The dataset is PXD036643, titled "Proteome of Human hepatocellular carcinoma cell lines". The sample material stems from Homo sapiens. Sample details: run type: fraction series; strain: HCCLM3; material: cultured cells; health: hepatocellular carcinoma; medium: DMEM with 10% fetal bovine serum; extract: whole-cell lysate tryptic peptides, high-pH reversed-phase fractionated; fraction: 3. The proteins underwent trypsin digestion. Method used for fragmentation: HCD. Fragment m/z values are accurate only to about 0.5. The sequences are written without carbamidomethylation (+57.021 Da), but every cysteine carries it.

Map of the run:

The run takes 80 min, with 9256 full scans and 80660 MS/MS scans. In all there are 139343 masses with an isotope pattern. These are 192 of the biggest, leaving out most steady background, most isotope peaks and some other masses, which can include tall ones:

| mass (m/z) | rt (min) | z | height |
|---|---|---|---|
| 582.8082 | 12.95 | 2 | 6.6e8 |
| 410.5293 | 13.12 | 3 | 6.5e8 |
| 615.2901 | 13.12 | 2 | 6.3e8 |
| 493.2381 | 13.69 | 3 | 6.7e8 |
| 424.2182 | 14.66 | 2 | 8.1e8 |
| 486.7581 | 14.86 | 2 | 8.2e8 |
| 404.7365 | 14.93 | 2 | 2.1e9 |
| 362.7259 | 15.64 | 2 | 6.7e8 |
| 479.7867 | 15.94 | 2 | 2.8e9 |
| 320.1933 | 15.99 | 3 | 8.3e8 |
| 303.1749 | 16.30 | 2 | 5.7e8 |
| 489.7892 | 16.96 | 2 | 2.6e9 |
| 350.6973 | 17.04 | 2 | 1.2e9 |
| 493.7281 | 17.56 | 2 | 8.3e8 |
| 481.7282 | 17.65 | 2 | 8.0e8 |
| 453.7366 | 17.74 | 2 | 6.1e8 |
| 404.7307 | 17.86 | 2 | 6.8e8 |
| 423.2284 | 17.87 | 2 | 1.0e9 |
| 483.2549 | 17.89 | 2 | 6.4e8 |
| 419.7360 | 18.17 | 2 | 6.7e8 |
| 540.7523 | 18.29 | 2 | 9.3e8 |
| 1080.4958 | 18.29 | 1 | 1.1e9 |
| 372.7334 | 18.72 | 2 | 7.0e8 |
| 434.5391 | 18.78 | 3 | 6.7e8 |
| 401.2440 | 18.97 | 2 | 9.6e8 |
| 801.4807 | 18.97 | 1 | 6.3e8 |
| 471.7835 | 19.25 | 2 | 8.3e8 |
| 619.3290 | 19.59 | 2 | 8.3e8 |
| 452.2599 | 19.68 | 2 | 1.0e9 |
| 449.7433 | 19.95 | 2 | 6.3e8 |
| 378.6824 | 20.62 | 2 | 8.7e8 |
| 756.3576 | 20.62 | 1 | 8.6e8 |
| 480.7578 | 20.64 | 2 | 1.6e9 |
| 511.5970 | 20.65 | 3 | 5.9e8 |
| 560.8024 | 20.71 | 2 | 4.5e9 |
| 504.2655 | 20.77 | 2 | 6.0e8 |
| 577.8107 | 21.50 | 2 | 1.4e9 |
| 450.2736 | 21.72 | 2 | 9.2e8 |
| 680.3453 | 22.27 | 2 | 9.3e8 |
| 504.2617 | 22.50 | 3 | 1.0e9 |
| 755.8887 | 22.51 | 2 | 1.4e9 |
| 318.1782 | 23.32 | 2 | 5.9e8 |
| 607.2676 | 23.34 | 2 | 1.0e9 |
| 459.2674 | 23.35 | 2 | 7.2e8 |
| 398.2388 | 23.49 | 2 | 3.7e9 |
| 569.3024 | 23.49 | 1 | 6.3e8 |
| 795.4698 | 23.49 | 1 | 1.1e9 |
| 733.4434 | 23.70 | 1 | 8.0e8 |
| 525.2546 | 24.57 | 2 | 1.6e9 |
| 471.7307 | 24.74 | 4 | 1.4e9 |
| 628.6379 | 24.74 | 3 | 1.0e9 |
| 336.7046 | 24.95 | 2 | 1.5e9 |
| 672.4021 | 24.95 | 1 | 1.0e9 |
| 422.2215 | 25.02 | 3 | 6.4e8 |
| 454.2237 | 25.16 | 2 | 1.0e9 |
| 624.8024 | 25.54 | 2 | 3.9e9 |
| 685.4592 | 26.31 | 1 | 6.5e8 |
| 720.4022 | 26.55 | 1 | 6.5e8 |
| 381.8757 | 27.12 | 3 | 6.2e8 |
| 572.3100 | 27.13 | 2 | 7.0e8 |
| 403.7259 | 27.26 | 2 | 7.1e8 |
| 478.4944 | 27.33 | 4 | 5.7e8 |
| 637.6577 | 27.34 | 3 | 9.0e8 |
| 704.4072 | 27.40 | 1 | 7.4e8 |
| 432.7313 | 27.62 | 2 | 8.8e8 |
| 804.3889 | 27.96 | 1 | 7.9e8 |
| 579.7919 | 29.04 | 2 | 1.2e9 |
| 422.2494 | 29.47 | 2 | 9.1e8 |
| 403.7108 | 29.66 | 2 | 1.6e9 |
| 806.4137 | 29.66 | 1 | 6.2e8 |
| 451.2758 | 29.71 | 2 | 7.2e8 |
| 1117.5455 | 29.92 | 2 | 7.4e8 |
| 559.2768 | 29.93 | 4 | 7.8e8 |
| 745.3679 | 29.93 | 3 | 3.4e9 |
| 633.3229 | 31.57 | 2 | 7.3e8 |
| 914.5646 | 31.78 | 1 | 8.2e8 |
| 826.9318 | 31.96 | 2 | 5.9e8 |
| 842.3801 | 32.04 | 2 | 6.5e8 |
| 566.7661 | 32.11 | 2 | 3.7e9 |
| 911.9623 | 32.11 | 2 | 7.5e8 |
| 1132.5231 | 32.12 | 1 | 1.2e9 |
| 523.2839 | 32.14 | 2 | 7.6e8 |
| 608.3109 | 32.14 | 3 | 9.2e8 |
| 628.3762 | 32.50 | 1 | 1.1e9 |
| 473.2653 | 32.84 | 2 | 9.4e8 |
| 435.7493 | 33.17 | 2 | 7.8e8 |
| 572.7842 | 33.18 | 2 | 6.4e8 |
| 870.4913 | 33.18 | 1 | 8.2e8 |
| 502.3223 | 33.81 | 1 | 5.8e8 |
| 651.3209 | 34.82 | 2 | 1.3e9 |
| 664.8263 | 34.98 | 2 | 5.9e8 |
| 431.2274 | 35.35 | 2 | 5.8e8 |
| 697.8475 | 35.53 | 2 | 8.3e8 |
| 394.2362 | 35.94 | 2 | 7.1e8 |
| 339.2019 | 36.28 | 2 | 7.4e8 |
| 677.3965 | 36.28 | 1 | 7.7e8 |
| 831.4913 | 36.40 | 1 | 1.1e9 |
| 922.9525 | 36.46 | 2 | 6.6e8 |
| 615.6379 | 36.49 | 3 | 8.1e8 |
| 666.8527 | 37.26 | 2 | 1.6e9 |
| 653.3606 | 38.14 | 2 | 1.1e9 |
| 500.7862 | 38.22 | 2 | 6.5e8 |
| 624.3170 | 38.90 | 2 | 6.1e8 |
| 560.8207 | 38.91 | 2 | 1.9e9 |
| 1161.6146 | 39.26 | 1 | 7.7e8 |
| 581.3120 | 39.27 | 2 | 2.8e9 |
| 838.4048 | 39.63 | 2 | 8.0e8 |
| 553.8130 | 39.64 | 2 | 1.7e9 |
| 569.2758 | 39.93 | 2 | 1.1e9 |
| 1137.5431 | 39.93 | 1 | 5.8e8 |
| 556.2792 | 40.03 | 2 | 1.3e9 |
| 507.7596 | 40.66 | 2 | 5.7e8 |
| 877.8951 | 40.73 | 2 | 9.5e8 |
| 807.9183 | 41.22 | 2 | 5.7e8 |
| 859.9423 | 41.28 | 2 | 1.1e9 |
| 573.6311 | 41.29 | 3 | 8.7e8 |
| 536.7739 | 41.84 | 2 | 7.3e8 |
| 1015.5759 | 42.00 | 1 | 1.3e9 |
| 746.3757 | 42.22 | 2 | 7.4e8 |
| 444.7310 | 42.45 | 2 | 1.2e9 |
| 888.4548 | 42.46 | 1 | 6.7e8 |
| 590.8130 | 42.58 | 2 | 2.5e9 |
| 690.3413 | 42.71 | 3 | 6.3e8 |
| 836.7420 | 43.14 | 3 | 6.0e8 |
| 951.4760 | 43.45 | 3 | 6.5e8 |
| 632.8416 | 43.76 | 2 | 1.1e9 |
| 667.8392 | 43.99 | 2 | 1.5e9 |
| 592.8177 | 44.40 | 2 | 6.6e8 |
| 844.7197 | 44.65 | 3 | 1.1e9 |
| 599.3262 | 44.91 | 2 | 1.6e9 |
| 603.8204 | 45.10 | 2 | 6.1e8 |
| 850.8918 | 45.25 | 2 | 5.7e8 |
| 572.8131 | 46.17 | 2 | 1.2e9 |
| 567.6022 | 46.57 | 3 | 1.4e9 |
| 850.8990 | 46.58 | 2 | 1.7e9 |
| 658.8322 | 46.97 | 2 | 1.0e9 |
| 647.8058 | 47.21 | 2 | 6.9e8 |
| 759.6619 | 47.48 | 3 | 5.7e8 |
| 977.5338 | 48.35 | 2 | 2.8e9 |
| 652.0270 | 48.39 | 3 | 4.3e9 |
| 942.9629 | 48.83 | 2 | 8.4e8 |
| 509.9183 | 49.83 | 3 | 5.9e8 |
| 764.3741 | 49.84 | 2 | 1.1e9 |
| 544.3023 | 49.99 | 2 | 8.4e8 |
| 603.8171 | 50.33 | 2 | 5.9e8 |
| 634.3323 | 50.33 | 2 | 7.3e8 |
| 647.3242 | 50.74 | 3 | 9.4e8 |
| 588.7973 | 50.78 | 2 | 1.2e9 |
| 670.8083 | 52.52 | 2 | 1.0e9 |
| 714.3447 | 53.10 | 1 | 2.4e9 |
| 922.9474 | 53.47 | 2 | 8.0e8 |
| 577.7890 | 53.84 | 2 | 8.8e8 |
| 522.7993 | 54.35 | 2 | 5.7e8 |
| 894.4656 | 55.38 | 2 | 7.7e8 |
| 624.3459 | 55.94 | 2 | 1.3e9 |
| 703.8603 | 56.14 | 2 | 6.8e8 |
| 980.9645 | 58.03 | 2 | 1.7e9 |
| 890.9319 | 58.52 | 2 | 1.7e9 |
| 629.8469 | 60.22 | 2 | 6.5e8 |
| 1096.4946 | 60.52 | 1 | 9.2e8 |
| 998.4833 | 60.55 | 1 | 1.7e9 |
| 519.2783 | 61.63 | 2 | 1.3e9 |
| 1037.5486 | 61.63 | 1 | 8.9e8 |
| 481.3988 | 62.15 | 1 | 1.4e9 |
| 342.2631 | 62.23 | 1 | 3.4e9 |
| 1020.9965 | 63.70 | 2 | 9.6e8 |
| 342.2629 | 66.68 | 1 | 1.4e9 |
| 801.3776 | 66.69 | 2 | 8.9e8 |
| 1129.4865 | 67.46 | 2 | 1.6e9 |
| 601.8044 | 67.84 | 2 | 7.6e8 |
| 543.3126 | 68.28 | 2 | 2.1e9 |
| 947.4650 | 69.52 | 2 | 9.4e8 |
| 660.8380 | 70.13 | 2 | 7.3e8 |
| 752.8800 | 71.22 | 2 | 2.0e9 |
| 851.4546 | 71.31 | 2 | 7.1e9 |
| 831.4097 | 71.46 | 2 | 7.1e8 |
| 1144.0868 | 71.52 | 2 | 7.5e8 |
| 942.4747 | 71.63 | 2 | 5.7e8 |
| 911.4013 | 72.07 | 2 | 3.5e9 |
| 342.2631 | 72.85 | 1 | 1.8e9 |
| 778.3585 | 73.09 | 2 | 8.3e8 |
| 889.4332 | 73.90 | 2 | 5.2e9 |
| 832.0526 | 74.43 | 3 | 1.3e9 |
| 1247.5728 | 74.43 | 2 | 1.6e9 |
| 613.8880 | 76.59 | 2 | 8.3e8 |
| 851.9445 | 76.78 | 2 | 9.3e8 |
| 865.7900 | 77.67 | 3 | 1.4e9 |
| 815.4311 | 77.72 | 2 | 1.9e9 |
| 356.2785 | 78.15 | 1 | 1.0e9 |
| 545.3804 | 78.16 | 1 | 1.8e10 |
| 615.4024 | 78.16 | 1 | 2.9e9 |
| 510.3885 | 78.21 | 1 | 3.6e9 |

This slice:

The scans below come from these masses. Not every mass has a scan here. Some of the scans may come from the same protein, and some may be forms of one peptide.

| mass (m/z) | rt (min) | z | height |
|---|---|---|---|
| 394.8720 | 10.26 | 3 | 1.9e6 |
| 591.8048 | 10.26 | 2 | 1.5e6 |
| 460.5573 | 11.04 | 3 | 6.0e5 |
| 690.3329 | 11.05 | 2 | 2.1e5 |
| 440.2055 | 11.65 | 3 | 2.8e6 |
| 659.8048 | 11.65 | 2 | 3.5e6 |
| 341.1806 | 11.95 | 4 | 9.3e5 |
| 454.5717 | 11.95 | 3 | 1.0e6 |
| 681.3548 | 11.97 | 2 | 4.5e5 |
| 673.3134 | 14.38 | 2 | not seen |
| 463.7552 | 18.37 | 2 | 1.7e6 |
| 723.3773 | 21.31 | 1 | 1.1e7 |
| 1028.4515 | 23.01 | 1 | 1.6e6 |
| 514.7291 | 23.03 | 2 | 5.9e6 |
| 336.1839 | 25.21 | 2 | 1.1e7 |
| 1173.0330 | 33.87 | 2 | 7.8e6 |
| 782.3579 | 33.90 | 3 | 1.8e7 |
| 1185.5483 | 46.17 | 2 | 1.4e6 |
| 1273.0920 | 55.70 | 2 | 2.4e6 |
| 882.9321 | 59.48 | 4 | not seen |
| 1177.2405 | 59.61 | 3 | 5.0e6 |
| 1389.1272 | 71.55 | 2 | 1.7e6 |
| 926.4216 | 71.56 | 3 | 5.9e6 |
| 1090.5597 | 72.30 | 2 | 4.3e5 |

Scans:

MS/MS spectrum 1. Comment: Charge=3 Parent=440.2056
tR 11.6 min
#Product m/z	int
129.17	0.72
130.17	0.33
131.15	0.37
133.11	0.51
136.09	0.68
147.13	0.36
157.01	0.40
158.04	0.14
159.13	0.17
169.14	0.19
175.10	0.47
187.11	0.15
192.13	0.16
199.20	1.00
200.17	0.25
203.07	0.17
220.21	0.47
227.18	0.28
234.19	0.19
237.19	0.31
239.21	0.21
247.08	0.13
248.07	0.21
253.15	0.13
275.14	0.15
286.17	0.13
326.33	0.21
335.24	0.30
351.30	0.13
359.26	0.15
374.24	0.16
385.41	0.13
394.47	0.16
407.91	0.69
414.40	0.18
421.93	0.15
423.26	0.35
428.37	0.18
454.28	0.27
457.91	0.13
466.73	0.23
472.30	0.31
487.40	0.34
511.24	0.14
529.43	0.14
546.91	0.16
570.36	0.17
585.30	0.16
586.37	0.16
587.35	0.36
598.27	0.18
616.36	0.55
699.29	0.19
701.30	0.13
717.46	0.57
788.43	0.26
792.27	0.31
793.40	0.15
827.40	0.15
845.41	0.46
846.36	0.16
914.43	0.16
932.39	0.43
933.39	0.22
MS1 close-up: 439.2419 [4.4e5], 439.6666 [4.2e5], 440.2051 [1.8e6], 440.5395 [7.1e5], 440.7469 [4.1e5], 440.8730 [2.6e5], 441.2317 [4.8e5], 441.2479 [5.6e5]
Fragment annotation: 147.13 (y1); 234.19 (y2); 335.24 (y3); 472.30 (y4); 587.35 (y5); 701.30 (y6); 351.30 (y6^2); 788.43 (y7); 845.41 (y8); 423.26 (y8^2); 932.39 (y9); 466.73 (y9^2); 546.91 (y10^2); 227.18 (b2); 129.17 (y1-H2O); 454.28 (y4-H2O); 827.40 (y8-H2O); 414.40 (y8-H2O^2); 457.91 (y9-H2O^2); 199.20 (a2); 359.26 (a3); 846.36 (y8 M+1); 933.39 (y9 M+1)
Likeliest peptide: ILCSGSNDHTSK - 99%
From: pre-mRNA 3' end processing protein WDR33 (WDR33, Q9C0J8)

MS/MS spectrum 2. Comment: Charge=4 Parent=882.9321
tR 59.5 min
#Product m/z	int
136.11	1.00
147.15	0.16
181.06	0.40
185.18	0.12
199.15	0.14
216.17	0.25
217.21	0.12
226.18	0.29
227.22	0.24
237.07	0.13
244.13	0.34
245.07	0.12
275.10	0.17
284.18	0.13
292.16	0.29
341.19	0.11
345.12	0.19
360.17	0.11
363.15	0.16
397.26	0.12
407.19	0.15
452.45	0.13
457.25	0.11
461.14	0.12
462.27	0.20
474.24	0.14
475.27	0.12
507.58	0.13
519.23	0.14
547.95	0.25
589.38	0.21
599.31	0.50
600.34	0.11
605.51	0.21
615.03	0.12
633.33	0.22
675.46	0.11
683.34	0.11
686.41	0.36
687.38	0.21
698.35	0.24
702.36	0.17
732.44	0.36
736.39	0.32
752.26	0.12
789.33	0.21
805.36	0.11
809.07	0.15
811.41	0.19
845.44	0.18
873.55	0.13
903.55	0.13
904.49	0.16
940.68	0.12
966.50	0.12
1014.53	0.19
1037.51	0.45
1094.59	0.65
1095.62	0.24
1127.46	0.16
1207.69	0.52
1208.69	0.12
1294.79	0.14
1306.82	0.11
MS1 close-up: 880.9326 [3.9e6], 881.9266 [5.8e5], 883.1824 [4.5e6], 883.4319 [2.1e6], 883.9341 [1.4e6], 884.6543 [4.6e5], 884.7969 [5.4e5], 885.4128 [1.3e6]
Fragment annotation: 147.15 (y1); 363.15 (y3); 462.27 (y4); 599.31 (y5); 698.35 (y6); 811.41 (y7); 1037.51 (y9); 1094.59 (y10); 547.95 (y10^2); 1207.69 (y11); 1306.82 (y12); 292.16 (b2); 407.19 (b3); 752.26 (b6); 275.10 (b2-NH3); 519.23 (b4-NH3 or y9^2); 136.11 (imm Y); 600.34 (y5 M+1); 1095.62 (y10 M+1); 1208.69 (y11 M+1)
Likeliest peptide: YQDEDTPPQEHISPQITNEVIGPELVHVSEK - 90%
From: Disks large homolog 1 (DLG1, Q12959)

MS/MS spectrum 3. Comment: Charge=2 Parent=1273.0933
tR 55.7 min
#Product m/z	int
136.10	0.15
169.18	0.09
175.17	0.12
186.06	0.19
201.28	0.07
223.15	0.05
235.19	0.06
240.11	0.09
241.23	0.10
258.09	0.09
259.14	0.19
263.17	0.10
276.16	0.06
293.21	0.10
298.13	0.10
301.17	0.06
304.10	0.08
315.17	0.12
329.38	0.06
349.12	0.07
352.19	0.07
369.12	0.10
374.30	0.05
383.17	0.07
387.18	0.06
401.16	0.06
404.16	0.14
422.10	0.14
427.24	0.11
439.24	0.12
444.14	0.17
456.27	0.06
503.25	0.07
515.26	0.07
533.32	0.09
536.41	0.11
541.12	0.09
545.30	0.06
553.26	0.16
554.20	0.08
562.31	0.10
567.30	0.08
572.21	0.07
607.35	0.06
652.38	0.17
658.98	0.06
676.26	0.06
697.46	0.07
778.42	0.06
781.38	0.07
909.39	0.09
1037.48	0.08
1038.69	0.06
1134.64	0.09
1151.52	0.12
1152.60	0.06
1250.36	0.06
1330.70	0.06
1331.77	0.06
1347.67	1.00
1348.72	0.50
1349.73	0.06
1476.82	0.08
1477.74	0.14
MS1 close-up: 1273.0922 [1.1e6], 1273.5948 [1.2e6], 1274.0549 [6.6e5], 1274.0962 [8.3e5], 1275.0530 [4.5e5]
Fragment annotation: 175.17 (y1); 276.16 (y2); 439.24 (y3); 553.26 (y4); 652.38 (y5); 781.38 (y6); 909.39 (y7); 1037.48 (y8); 1151.52 (y9); 1347.67 (y11); 1476.82 (y12); 186.06 (b2); 315.17 (b3); 444.14 (b4); 607.35 (b5); 258.09 (y2-H2O); 259.14 (y2-NH3); 422.10 (y3-NH3); 1330.70 (y11-NH3); 169.18 (b2-NH3); 298.13 (b3-NH3); 427.24 (b4-NH3); 136.10 (imm Y); 554.20 (y4 M+1); 1152.60 (y9 M+1); 1331.77 (y11-NH3 M+1); 1348.72 (y11 M+1)
Likeliest peptide: GQEEYVLSYEPVNQQEVNYTR - 99%
From: Disks large homolog 1 (DLG1, Q12959)

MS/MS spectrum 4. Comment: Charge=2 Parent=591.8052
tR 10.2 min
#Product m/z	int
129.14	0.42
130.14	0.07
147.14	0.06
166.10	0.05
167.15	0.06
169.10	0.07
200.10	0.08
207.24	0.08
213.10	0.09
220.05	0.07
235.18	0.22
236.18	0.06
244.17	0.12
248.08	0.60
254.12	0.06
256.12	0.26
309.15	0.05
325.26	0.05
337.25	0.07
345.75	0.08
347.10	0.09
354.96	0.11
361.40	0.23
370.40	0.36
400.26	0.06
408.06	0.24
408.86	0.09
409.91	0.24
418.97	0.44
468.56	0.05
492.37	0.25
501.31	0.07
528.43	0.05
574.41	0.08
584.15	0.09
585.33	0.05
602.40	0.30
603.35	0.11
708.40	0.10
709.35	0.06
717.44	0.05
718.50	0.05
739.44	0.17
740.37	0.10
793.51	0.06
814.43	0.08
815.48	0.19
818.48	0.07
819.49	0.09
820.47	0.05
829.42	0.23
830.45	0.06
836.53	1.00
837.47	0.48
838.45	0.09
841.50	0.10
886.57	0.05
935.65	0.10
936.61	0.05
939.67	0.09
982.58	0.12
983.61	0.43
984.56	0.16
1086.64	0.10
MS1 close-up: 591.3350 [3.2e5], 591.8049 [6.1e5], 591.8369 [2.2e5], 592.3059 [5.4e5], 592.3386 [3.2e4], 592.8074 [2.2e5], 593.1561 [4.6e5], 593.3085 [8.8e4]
Fragment annotation: 147.14 (y1); 244.17 (y2); 400.26 (y3); 501.31 (y4); 602.40 (y5); 739.44 (y6); 370.40 (y6^2); 836.53 (y7); 418.97 (y7^2); 935.65 (y8); 248.08 (b2); 347.10 (b3); 129.14 (y1-H2O); 361.40 (y6-H2O^2); 818.48 (y7-H2O); 819.49 (y7-NH3); 409.91 (y7-H2O^2); 220.05 (a2); 603.35 (y5 M+1); 740.37 (y6 M+1); 820.47 (y7-NH3 M+1); 837.47 (y7 M+1); 936.61 (y8 M+1)
Likeliest peptide: SCVPHTTRPK - 99%
From: Disks large homolog 1 (DLG1, Q12959) (or a close relative)

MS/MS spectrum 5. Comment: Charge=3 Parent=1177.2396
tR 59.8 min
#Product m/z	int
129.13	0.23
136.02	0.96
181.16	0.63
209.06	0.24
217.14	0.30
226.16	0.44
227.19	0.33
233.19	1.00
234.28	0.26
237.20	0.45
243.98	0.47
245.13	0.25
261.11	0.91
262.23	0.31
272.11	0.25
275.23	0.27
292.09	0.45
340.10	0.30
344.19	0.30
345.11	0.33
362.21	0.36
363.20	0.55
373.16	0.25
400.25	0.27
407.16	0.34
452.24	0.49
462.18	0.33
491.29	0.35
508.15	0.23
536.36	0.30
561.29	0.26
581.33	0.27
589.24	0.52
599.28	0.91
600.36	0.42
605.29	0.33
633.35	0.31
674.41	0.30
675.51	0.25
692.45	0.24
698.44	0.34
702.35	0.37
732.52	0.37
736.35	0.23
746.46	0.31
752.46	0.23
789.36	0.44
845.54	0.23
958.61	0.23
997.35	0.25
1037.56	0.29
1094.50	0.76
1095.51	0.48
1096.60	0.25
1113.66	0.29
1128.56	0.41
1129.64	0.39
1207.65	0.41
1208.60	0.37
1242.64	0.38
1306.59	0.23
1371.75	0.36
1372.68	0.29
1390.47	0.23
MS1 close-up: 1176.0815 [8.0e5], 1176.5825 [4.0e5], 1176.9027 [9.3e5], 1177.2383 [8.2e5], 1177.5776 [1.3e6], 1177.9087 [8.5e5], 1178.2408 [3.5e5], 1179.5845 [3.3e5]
Fragment annotation: 363.20 (y3); 462.18 (y4); 599.28 (y5); 698.44 (y6); 1037.56 (y9); 1094.50 (y10); 1207.65 (y11); 1306.59 (y12); 292.09 (b2); 407.16 (b3); 129.13 (y1-H2O); 581.33 (y5-H2O); 508.15 (a4); 136.02 (imm Y); 600.36 (y5 M+1); 1095.51 (y10 M+1); 1208.60 (y11 M+1)
Likeliest peptide: YQDEDTPPQEHISPQITNEVIGPELVHVSEK via the M+1 peak - 85%
From: Disks large homolog 1 (DLG1, Q12959)

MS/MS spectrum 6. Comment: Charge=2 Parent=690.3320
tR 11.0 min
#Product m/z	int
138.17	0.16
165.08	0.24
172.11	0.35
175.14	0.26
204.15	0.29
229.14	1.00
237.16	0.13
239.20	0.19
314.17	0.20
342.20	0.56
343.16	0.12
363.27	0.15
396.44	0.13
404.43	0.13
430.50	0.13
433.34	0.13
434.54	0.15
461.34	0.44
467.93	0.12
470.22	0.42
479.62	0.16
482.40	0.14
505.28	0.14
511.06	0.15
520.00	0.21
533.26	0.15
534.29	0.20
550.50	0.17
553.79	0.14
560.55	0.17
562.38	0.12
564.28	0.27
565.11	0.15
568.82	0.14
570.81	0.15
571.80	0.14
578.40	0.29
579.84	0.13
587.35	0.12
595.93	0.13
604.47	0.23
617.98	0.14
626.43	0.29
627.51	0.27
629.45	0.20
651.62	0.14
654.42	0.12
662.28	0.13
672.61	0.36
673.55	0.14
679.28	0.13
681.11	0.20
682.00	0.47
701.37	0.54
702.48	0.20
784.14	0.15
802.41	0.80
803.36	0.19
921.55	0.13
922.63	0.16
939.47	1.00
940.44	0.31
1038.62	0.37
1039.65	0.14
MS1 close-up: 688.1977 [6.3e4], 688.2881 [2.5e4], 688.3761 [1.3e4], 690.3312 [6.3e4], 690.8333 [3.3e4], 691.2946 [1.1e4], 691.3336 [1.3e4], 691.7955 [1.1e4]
Fragment annotation: 175.14 (y1); 564.28 (y5); 701.37 (y6); 802.41 (y7); 939.47 (y8); 470.22 (y8^2); 1038.62 (y9); 520.00 (y9^2); 172.11 (b2); 229.14 (b3); 342.20 (b4); 578.40 (b6); 662.28 (b7-NH3); 314.17 (a4); 702.48 (y6 M+1); 803.36 (y7 M+1); 940.44 (y8 M+1); 1039.65 (y9 M+1)
Likeliest peptide: NGGLVHTHCAASR - 99%
From: Transforming growth factor-beta receptor-associated protein 1 (TGFBRAP1, Q8WUH2)

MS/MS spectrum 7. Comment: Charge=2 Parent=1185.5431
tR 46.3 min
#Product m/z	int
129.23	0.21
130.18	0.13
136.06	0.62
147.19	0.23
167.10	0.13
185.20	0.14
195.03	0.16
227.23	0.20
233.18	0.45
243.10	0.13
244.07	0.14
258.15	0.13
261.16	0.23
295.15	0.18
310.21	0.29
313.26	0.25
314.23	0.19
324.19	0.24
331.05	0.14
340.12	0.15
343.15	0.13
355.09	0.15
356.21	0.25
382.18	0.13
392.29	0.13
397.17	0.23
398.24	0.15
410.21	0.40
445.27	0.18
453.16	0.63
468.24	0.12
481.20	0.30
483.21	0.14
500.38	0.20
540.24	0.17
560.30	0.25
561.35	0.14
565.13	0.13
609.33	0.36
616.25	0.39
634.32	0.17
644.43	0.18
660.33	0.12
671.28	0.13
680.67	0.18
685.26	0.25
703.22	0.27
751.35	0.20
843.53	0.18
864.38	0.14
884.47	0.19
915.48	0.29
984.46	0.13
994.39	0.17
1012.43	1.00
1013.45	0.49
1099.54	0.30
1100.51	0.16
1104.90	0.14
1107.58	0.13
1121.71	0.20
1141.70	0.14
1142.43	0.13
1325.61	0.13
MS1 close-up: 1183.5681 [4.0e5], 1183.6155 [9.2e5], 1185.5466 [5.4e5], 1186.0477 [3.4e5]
Fragment annotation: 147.19 (y1); 310.21 (y2); 397.17 (y3); 560.30 (y4); 915.48 (y7); 1012.43 (y8); 1099.54 (y9); 261.16 (b2); 445.27 (b4); 644.43 (b6); 843.53 (b8); 129.23 (y1-H2O); 1325.61 (y11-NH3); 243.10 (b2-H2O); 340.12 (b3-H2O); 233.18 (a2); 616.25 (a6); 1013.45 (y8 M+1); 1100.51 (y9 M+1)
Likeliest peptide: YPPSQAQAALQDSPPEEYSYK via the M+1 peak - 55%; alternatively YPPSQAQAALQ[Deamidated]DSPPEEYSYK - 20%; alternatively YPPSQAQ[Deamidated]AALQDSPPEEYSYK - 5%
From: Choline/ethanolamine transporter FLVCR1 (FLVCR1, Q9Y5Y0)

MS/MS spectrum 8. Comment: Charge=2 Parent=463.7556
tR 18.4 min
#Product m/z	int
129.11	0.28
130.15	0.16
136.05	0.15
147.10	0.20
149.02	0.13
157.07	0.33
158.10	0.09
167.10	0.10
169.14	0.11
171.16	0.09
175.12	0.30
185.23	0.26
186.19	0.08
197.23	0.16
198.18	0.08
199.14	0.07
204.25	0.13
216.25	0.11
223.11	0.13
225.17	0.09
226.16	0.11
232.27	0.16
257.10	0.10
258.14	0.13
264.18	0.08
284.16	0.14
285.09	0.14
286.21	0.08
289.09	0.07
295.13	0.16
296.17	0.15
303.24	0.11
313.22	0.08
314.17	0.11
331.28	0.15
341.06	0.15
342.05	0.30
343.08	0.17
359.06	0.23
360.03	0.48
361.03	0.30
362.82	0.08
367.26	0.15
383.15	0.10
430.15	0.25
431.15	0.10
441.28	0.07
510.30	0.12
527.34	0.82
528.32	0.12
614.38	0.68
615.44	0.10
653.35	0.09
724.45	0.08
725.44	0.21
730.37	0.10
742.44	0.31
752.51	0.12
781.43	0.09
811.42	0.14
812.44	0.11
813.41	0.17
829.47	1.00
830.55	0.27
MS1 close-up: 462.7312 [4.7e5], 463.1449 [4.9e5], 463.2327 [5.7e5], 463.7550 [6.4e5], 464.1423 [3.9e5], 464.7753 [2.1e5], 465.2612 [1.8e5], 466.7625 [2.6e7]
Fragment annotation: 175.12 (y1); 232.27 (y2); 331.28 (y3); 430.15 (y4); 527.34 (y5); 264.18 (y5^2); 614.38 (y6); 742.44 (y7); 829.47 (y8); 185.23 (b2); 314.17 (y3-NH3); 510.30 (y5-NH3); 725.44 (y7-NH3); 362.82 (y7-H2O^2); 811.42 (y8-H2O); 167.10 (b2-H2O); 295.13 (b3-H2O); 383.15 (b4-NH3); 157.07 (a2); 285.09 (a3); 313.22 (b3 or y3-H2O); 528.32 (y5 M+1); 615.44 (y6 M+1); 830.55 (y8 M+1)
Likeliest peptide: PSQSPVVGR - 99%
From: Arf-GAP domain and FG repeat-containing protein 1 (AGFG1, P52594)

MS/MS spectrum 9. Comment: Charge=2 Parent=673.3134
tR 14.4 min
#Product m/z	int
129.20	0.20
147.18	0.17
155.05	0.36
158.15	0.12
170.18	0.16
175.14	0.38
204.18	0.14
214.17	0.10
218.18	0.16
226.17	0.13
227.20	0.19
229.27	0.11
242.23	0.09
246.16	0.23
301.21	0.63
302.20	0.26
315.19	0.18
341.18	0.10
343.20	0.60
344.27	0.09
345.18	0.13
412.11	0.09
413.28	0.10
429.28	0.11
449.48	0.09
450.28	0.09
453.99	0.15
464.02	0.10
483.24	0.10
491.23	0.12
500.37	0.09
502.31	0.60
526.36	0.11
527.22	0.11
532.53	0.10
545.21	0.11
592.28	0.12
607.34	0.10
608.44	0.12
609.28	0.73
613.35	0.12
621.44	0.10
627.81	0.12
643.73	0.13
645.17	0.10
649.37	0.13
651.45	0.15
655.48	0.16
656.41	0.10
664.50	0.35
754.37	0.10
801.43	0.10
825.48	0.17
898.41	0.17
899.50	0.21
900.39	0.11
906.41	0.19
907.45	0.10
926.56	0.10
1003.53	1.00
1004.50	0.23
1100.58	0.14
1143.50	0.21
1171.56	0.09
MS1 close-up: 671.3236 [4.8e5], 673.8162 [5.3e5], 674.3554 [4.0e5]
Fragment annotation: 175.14 (y1); 246.16 (y2); 592.28 (y6); 649.37 (y7); 906.41 (y9); 1003.53 (y10); 502.31 (y10^2); 343.20 (b3); 754.37 (b7); 825.48 (b8); 926.56 (b9); 1100.58 (b11); 1171.56 (b12); 158.15 (y1-NH3); 898.41 (a9); 1143.50 (a12); 315.19 (a3 or y3-H2O); 664.50 (parent-H2O^2); 907.45 (y9 M+1); 1004.50 (y10 M+1)
Likeliest peptide: [Acetyl]-GSRPPCGATSSAR - 99%
From: Leukocyte receptor cluster member 9 (LENG9, Q96B70)

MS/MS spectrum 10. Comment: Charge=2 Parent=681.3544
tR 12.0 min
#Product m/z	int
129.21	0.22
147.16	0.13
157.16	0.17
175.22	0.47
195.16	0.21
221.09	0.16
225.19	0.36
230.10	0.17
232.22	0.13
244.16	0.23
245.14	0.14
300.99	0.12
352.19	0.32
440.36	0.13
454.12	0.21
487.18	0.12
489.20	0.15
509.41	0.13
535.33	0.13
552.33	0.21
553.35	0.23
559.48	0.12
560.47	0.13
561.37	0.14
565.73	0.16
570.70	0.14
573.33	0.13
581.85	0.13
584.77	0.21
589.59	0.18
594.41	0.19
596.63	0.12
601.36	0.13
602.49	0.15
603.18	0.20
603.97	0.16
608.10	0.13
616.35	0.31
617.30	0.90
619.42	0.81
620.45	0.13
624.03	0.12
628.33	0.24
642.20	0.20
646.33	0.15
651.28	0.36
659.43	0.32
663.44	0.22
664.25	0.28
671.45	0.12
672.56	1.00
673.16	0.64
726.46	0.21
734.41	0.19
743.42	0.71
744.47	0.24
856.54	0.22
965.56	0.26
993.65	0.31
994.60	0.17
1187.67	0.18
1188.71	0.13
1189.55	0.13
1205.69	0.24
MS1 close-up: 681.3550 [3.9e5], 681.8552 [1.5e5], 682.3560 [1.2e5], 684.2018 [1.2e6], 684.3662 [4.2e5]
Fragment annotation: 175.22 (y1); 232.22 (y2); 619.42 (y5); 734.41 (y6); 1205.69 (y10); 628.33 (b5); 743.42 (b6); 856.54 (b7); 993.65 (b8); 1187.67 (b10); 157.16 (y1-H2O); 726.46 (b6-NH3); 129.21 (a1); 965.56 (a8); 594.41 (b10^2 or y10-H2O^2); 672.56 (parent-H2O^2); 620.45 (y5 M+1); 744.47 (b6 M+1); 994.60 (b8 M+1); 1188.71 (b10 M+1)
Likeliest peptide: RLTQEDLHHGR - 99%
From: Sodium/hydrogen exchanger 8 (SLC9A8, Q9Y2E8)

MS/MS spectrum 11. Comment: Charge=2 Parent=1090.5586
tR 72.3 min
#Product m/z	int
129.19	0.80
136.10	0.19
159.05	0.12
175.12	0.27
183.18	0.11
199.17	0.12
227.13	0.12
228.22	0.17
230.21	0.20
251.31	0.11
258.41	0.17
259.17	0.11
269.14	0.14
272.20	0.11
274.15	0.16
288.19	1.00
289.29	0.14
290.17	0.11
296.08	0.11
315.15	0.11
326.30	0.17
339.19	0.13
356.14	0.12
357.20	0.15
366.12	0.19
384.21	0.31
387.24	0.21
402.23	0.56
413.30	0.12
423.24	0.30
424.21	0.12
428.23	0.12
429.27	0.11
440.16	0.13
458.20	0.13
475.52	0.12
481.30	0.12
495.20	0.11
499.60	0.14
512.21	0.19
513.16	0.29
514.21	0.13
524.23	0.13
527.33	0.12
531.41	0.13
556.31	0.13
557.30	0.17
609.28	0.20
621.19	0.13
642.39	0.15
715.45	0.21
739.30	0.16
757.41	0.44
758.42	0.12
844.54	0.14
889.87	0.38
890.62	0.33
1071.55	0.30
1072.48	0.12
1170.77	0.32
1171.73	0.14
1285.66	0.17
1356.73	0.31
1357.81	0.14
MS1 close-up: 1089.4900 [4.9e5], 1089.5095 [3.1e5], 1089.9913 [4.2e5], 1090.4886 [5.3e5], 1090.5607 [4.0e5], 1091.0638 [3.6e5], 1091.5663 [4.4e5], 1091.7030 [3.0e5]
Fragment annotation: 175.12 (y1); 288.19 (y2); 531.41 (y5); 715.45 (y7); 844.54 (y8); 1071.55 (y10); 1170.77 (y11); 1285.66 (y12); 1356.73 (y13); 274.15 (b3); 402.23 (b4); 384.21 (b4-H2O); 481.30 (b5-H2O); 889.87 (y17^2 or b18^2); 1072.48 (y10 M+1); 1171.73 (y11 M+1); 1357.81 (y13 M+1)
Likeliest peptide: N[Deamidated]GTKPPLDADVNLEAIAGDLR - 95%
From: Nuclear valosin-containing protein-like (NVL, O15381)

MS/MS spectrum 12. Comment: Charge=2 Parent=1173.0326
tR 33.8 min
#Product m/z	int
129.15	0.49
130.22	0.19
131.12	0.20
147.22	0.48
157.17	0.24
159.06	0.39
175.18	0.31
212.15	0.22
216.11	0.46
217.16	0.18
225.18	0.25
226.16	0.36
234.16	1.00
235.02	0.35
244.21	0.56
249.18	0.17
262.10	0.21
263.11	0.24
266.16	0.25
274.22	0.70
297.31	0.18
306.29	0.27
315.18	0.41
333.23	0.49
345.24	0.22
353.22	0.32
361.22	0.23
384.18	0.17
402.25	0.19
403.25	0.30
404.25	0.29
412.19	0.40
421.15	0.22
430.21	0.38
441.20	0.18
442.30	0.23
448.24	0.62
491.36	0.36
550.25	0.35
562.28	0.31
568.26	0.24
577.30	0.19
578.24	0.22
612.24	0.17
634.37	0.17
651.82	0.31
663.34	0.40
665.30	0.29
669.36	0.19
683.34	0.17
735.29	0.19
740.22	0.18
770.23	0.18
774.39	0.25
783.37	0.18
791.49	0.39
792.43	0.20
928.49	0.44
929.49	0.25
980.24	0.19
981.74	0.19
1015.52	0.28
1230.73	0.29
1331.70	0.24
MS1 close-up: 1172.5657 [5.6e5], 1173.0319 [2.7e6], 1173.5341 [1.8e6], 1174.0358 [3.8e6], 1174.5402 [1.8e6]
Fragment annotation: 147.22 (y1); 333.23 (y3); 404.25 (y4); 491.36 (y5); 562.28 (y6); 663.34 (y7); 791.49 (y8); 928.49 (y9); 1015.52 (y10); 1230.73 (y12); 1331.70 (y13); 175.18 (b2); 262.10 (b3); 448.24 (b5); 129.15 (y1-H2O); 774.39 (y8-NH3); 157.17 (b2-H2O); 244.21 (b3-H2O); 315.18 (b4-H2O); 430.21 (b5-H2O); 577.30 (b6-H2O); 578.24 (b6-NH3); 634.37 (b7-H2O); 735.29 (b8-H2O); 234.16 (y2 or a3); 792.43 (y8 M+1); 929.49 (y9 M+1)
Likeliest peptide: SSSADFGTFNTSQSHQTASAVSK - 99%
From: Arf-GAP domain and FG repeat-containing protein 1 (AGFG1, P52594)

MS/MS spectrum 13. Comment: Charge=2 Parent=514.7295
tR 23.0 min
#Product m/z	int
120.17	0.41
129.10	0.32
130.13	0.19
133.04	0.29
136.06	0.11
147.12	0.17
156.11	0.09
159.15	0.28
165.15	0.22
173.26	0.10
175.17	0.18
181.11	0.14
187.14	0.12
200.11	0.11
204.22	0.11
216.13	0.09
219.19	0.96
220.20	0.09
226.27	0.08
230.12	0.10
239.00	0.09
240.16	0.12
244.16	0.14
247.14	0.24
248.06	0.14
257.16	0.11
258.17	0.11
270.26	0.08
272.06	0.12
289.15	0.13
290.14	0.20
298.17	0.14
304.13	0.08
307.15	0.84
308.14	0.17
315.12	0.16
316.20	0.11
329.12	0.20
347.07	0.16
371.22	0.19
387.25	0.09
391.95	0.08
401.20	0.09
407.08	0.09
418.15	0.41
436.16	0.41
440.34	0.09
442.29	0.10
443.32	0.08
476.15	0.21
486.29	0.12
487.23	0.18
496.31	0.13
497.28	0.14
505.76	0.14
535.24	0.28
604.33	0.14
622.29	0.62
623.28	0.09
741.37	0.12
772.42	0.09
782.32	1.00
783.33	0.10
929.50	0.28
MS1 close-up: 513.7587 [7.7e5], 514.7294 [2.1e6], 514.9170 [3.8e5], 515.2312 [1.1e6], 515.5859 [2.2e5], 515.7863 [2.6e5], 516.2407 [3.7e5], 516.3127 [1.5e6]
Fragment annotation: 147.12 (y1); 622.29 (y5); 782.32 (y6); 247.14 (b2); 407.08 (b3); 129.10 (y1-H2O); 442.29 (y4-NH3); 219.19 (a2); 505.76 (parent-H2O^2); 136.06 (imm Y); 623.28 (y5 M+1)
Likeliest peptide: MDCYNVVK - 98%
From: Kelch-like protein 7 (KLHL7, Q8IXQ5)

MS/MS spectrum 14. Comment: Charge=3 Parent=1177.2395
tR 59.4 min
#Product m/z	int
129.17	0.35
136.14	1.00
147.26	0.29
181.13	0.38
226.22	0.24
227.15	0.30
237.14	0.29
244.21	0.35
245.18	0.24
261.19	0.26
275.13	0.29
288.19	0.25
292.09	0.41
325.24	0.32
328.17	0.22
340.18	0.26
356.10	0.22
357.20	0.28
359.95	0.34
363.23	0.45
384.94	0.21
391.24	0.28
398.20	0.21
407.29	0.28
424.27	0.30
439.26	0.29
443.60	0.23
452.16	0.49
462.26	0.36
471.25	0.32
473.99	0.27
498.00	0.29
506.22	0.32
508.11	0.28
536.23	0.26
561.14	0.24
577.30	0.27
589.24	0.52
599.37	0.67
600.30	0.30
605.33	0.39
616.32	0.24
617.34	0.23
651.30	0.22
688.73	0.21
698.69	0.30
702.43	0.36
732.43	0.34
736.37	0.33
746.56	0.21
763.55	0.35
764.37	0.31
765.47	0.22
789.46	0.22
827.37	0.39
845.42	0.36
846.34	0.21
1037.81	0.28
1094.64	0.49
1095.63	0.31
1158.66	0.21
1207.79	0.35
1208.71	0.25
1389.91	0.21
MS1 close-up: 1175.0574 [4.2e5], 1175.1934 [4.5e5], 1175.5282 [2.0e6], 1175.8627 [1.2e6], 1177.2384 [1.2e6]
Fragment annotation: 147.26 (y1); 363.23 (y3); 462.26 (y4); 599.37 (y5); 1094.64 (y10); 1207.79 (y11); 292.09 (b2); 407.29 (b3); 536.23 (b4); 651.30 (b5); 129.17 (y1-H2O); 275.13 (b2-NH3); 136.14 (imm Y); 600.30 (y5 M+1); 1095.63 (y10 M+1); 1208.71 (y11 M+1)
Likeliest peptide: YQDEDTPPQEHISPQITNEVIGPELVHVSEK via the M+1 peak - 75%; alternatively YQDEDTPPQEHISPQITN[Deamidated]EVIGPELVHVSEK - 10%
From: Disks large homolog 1 (DLG1, Q12959)

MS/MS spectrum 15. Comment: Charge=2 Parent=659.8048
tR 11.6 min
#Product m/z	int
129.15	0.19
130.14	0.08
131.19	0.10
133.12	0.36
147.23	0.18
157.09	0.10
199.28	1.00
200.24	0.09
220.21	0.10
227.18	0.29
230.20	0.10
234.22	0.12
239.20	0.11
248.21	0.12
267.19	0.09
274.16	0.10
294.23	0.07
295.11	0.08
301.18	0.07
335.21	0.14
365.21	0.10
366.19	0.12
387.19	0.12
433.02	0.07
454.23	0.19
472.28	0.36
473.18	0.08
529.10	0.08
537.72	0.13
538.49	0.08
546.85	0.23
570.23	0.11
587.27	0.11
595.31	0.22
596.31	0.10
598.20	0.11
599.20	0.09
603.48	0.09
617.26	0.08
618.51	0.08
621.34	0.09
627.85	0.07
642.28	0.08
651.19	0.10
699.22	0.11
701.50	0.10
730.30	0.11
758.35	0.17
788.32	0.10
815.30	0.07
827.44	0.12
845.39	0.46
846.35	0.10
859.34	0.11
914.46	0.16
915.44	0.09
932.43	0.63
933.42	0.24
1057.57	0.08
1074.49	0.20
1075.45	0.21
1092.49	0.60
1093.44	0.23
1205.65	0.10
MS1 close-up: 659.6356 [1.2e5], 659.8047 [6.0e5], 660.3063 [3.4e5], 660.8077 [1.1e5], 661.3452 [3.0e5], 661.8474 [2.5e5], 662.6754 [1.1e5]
The same neutral mass as scan 1, in a different charge state and at about the same time. Recurring here: that scan's y2, y3, y4, y5, y7, y8, y9 and y10^2.
Fragment annotation: 147.23 (y1); 234.22 (y2); 335.21 (y3); 472.28 (y4); 587.27 (y5); 788.32 (y7); 845.39 (y8); 932.43 (y9); 1092.49 (y10); 546.85 (y10^2); 1205.65 (y11); 603.48 (y11^2); 227.18 (b2); 387.19 (b3); 129.15 (y1-H2O); 454.23 (y4-H2O); 570.23 (y5-NH3); 914.46 (y9-H2O); 1074.49 (y10-H2O); 1075.45 (y10-NH3); 199.28 (a2); 1057.57 (a10); 473.18 (y4 M+1); 846.35 (y8 M+1); 933.42 (y9 M+1); 1093.44 (y10 M+1)
Likeliest peptide: ILCSGSNDHTSK - 99%
From: pre-mRNA 3' end processing protein WDR33 (WDR33, Q9C0J8)

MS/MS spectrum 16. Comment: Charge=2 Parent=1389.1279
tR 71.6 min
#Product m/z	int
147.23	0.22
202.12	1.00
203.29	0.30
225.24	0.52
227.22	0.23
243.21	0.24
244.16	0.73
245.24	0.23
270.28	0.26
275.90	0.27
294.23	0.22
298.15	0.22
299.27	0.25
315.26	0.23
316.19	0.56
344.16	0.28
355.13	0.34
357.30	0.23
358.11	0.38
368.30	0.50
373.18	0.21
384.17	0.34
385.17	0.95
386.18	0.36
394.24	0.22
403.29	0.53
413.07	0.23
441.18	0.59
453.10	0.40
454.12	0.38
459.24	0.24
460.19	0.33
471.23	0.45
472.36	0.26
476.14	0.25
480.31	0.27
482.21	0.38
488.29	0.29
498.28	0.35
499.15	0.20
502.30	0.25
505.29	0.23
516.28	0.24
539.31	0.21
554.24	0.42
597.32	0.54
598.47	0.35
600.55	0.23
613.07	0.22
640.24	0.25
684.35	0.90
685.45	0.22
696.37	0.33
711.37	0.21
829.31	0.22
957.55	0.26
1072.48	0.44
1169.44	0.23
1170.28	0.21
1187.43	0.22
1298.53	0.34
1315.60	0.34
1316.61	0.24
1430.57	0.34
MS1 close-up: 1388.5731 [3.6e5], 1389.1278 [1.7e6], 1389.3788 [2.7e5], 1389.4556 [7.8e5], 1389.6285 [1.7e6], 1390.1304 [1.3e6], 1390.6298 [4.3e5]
Fragment annotation: 147.23 (y1); 244.16 (y2); 373.18 (y3); 460.19 (y4); 597.32 (y5); 684.35 (y6); 957.55 (y8); 1072.48 (y9); 1187.43 (y10); 1315.60 (y11); 1430.57 (y12); 202.12 (b2); 316.19 (b3); 403.29 (b4); 516.28 (b5); 227.22 (y2-NH3); 1169.44 (y10-H2O); 1298.53 (y11-NH3); 298.15 (b3-H2O); 385.17 (b4-H2O); 498.28 (b5-H2O); 488.29 (a5); 685.45 (y6 M+1); 1316.61 (y11 M+1)
Likeliest peptide: NSNSLFTLDELIDQDDCISHSEPK - 99%
From: Zinc finger protein 638 (ZNF638, Q14966)

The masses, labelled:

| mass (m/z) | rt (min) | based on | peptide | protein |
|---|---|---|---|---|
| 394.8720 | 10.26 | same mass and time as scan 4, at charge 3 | SCVPHTTRPK | DLG1 (or a close relative) |
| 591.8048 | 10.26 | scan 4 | SCVPHTTRPK | DLG1 (or a close relative) |
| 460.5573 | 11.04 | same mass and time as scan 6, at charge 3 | NGGLVHTHCAASR | TGFBRAP1 |
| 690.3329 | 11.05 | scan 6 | NGGLVHTHCAASR | TGFBRAP1 |
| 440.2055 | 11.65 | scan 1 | ILCSGSNDHTSK | WDR33 |
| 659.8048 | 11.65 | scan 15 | ILCSGSNDHTSK | WDR33 |
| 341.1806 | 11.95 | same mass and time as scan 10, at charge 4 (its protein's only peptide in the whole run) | RLTQEDLHHGR | SLC9A8 (rests on one peptide) |
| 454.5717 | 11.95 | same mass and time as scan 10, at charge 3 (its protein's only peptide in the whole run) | RLTQEDLHHGR | SLC9A8 (rests on one peptide) |
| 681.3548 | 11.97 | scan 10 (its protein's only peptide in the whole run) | RLTQEDLHHGR | SLC9A8 (rests on one peptide) |
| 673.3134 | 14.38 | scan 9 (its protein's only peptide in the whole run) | [Acetyl]-GSRPPCGATSSAR | LENG9 (rests on one peptide) |
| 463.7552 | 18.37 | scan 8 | PSQSPVVGR | AGFG1 |
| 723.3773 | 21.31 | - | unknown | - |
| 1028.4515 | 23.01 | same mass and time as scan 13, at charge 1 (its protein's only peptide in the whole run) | MDCYNVVK | KLHL7 (rests on one peptide) |
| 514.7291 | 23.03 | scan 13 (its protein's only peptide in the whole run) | MDCYNVVK | KLHL7 (rests on one peptide) |
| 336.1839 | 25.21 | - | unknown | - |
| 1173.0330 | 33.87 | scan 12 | SSSADFGTFNTSQSHQTASAVSK | AGFG1 |
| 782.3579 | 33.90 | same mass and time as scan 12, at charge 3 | SSSADFGTFNTSQSHQTASAVSK | AGFG1 |
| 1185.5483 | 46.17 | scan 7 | YPPSQAQAALQDSPPEEYSYK via the M+1 peak (modification uncertain) | FLVCR1 |
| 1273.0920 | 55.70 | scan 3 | GQEEYVLSYEPVNQQEVNYTR | DLG1 |
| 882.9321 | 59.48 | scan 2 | YQDEDTPPQEHISPQITNEVIGPELVHVSEK | DLG1 |
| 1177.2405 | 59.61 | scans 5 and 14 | YQDEDTPPQEHISPQITNEVIGPELVHVSEK via the M+1 peak | DLG1 |
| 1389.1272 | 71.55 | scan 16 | NSNSLFTLDELIDQDDCISHSEPK | ZNF638 |
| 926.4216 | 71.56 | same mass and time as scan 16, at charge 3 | NSNSLFTLDELIDQDDCISHSEPK | ZNF638 |
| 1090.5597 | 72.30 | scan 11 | N[Deamidated]GTKPPLDADVNLEAIAGDLR | NVL |

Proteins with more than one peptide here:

- Scans 2, 3, 4, 5 and 14: 3 peptides of Disks large homolog 1 (DLG1, Q12959). These scans cover residues 110-140, 695-715 and 741-750 of its 904 residues. 1 of the peptides could also come from a close relative.
- Scans 8 and 12: 2 peptides of Arf-GAP domain and FG repeat-containing protein 1 (AGFG1, P52594). These scans cover residues 178-186 and 291-313 of its 562 residues.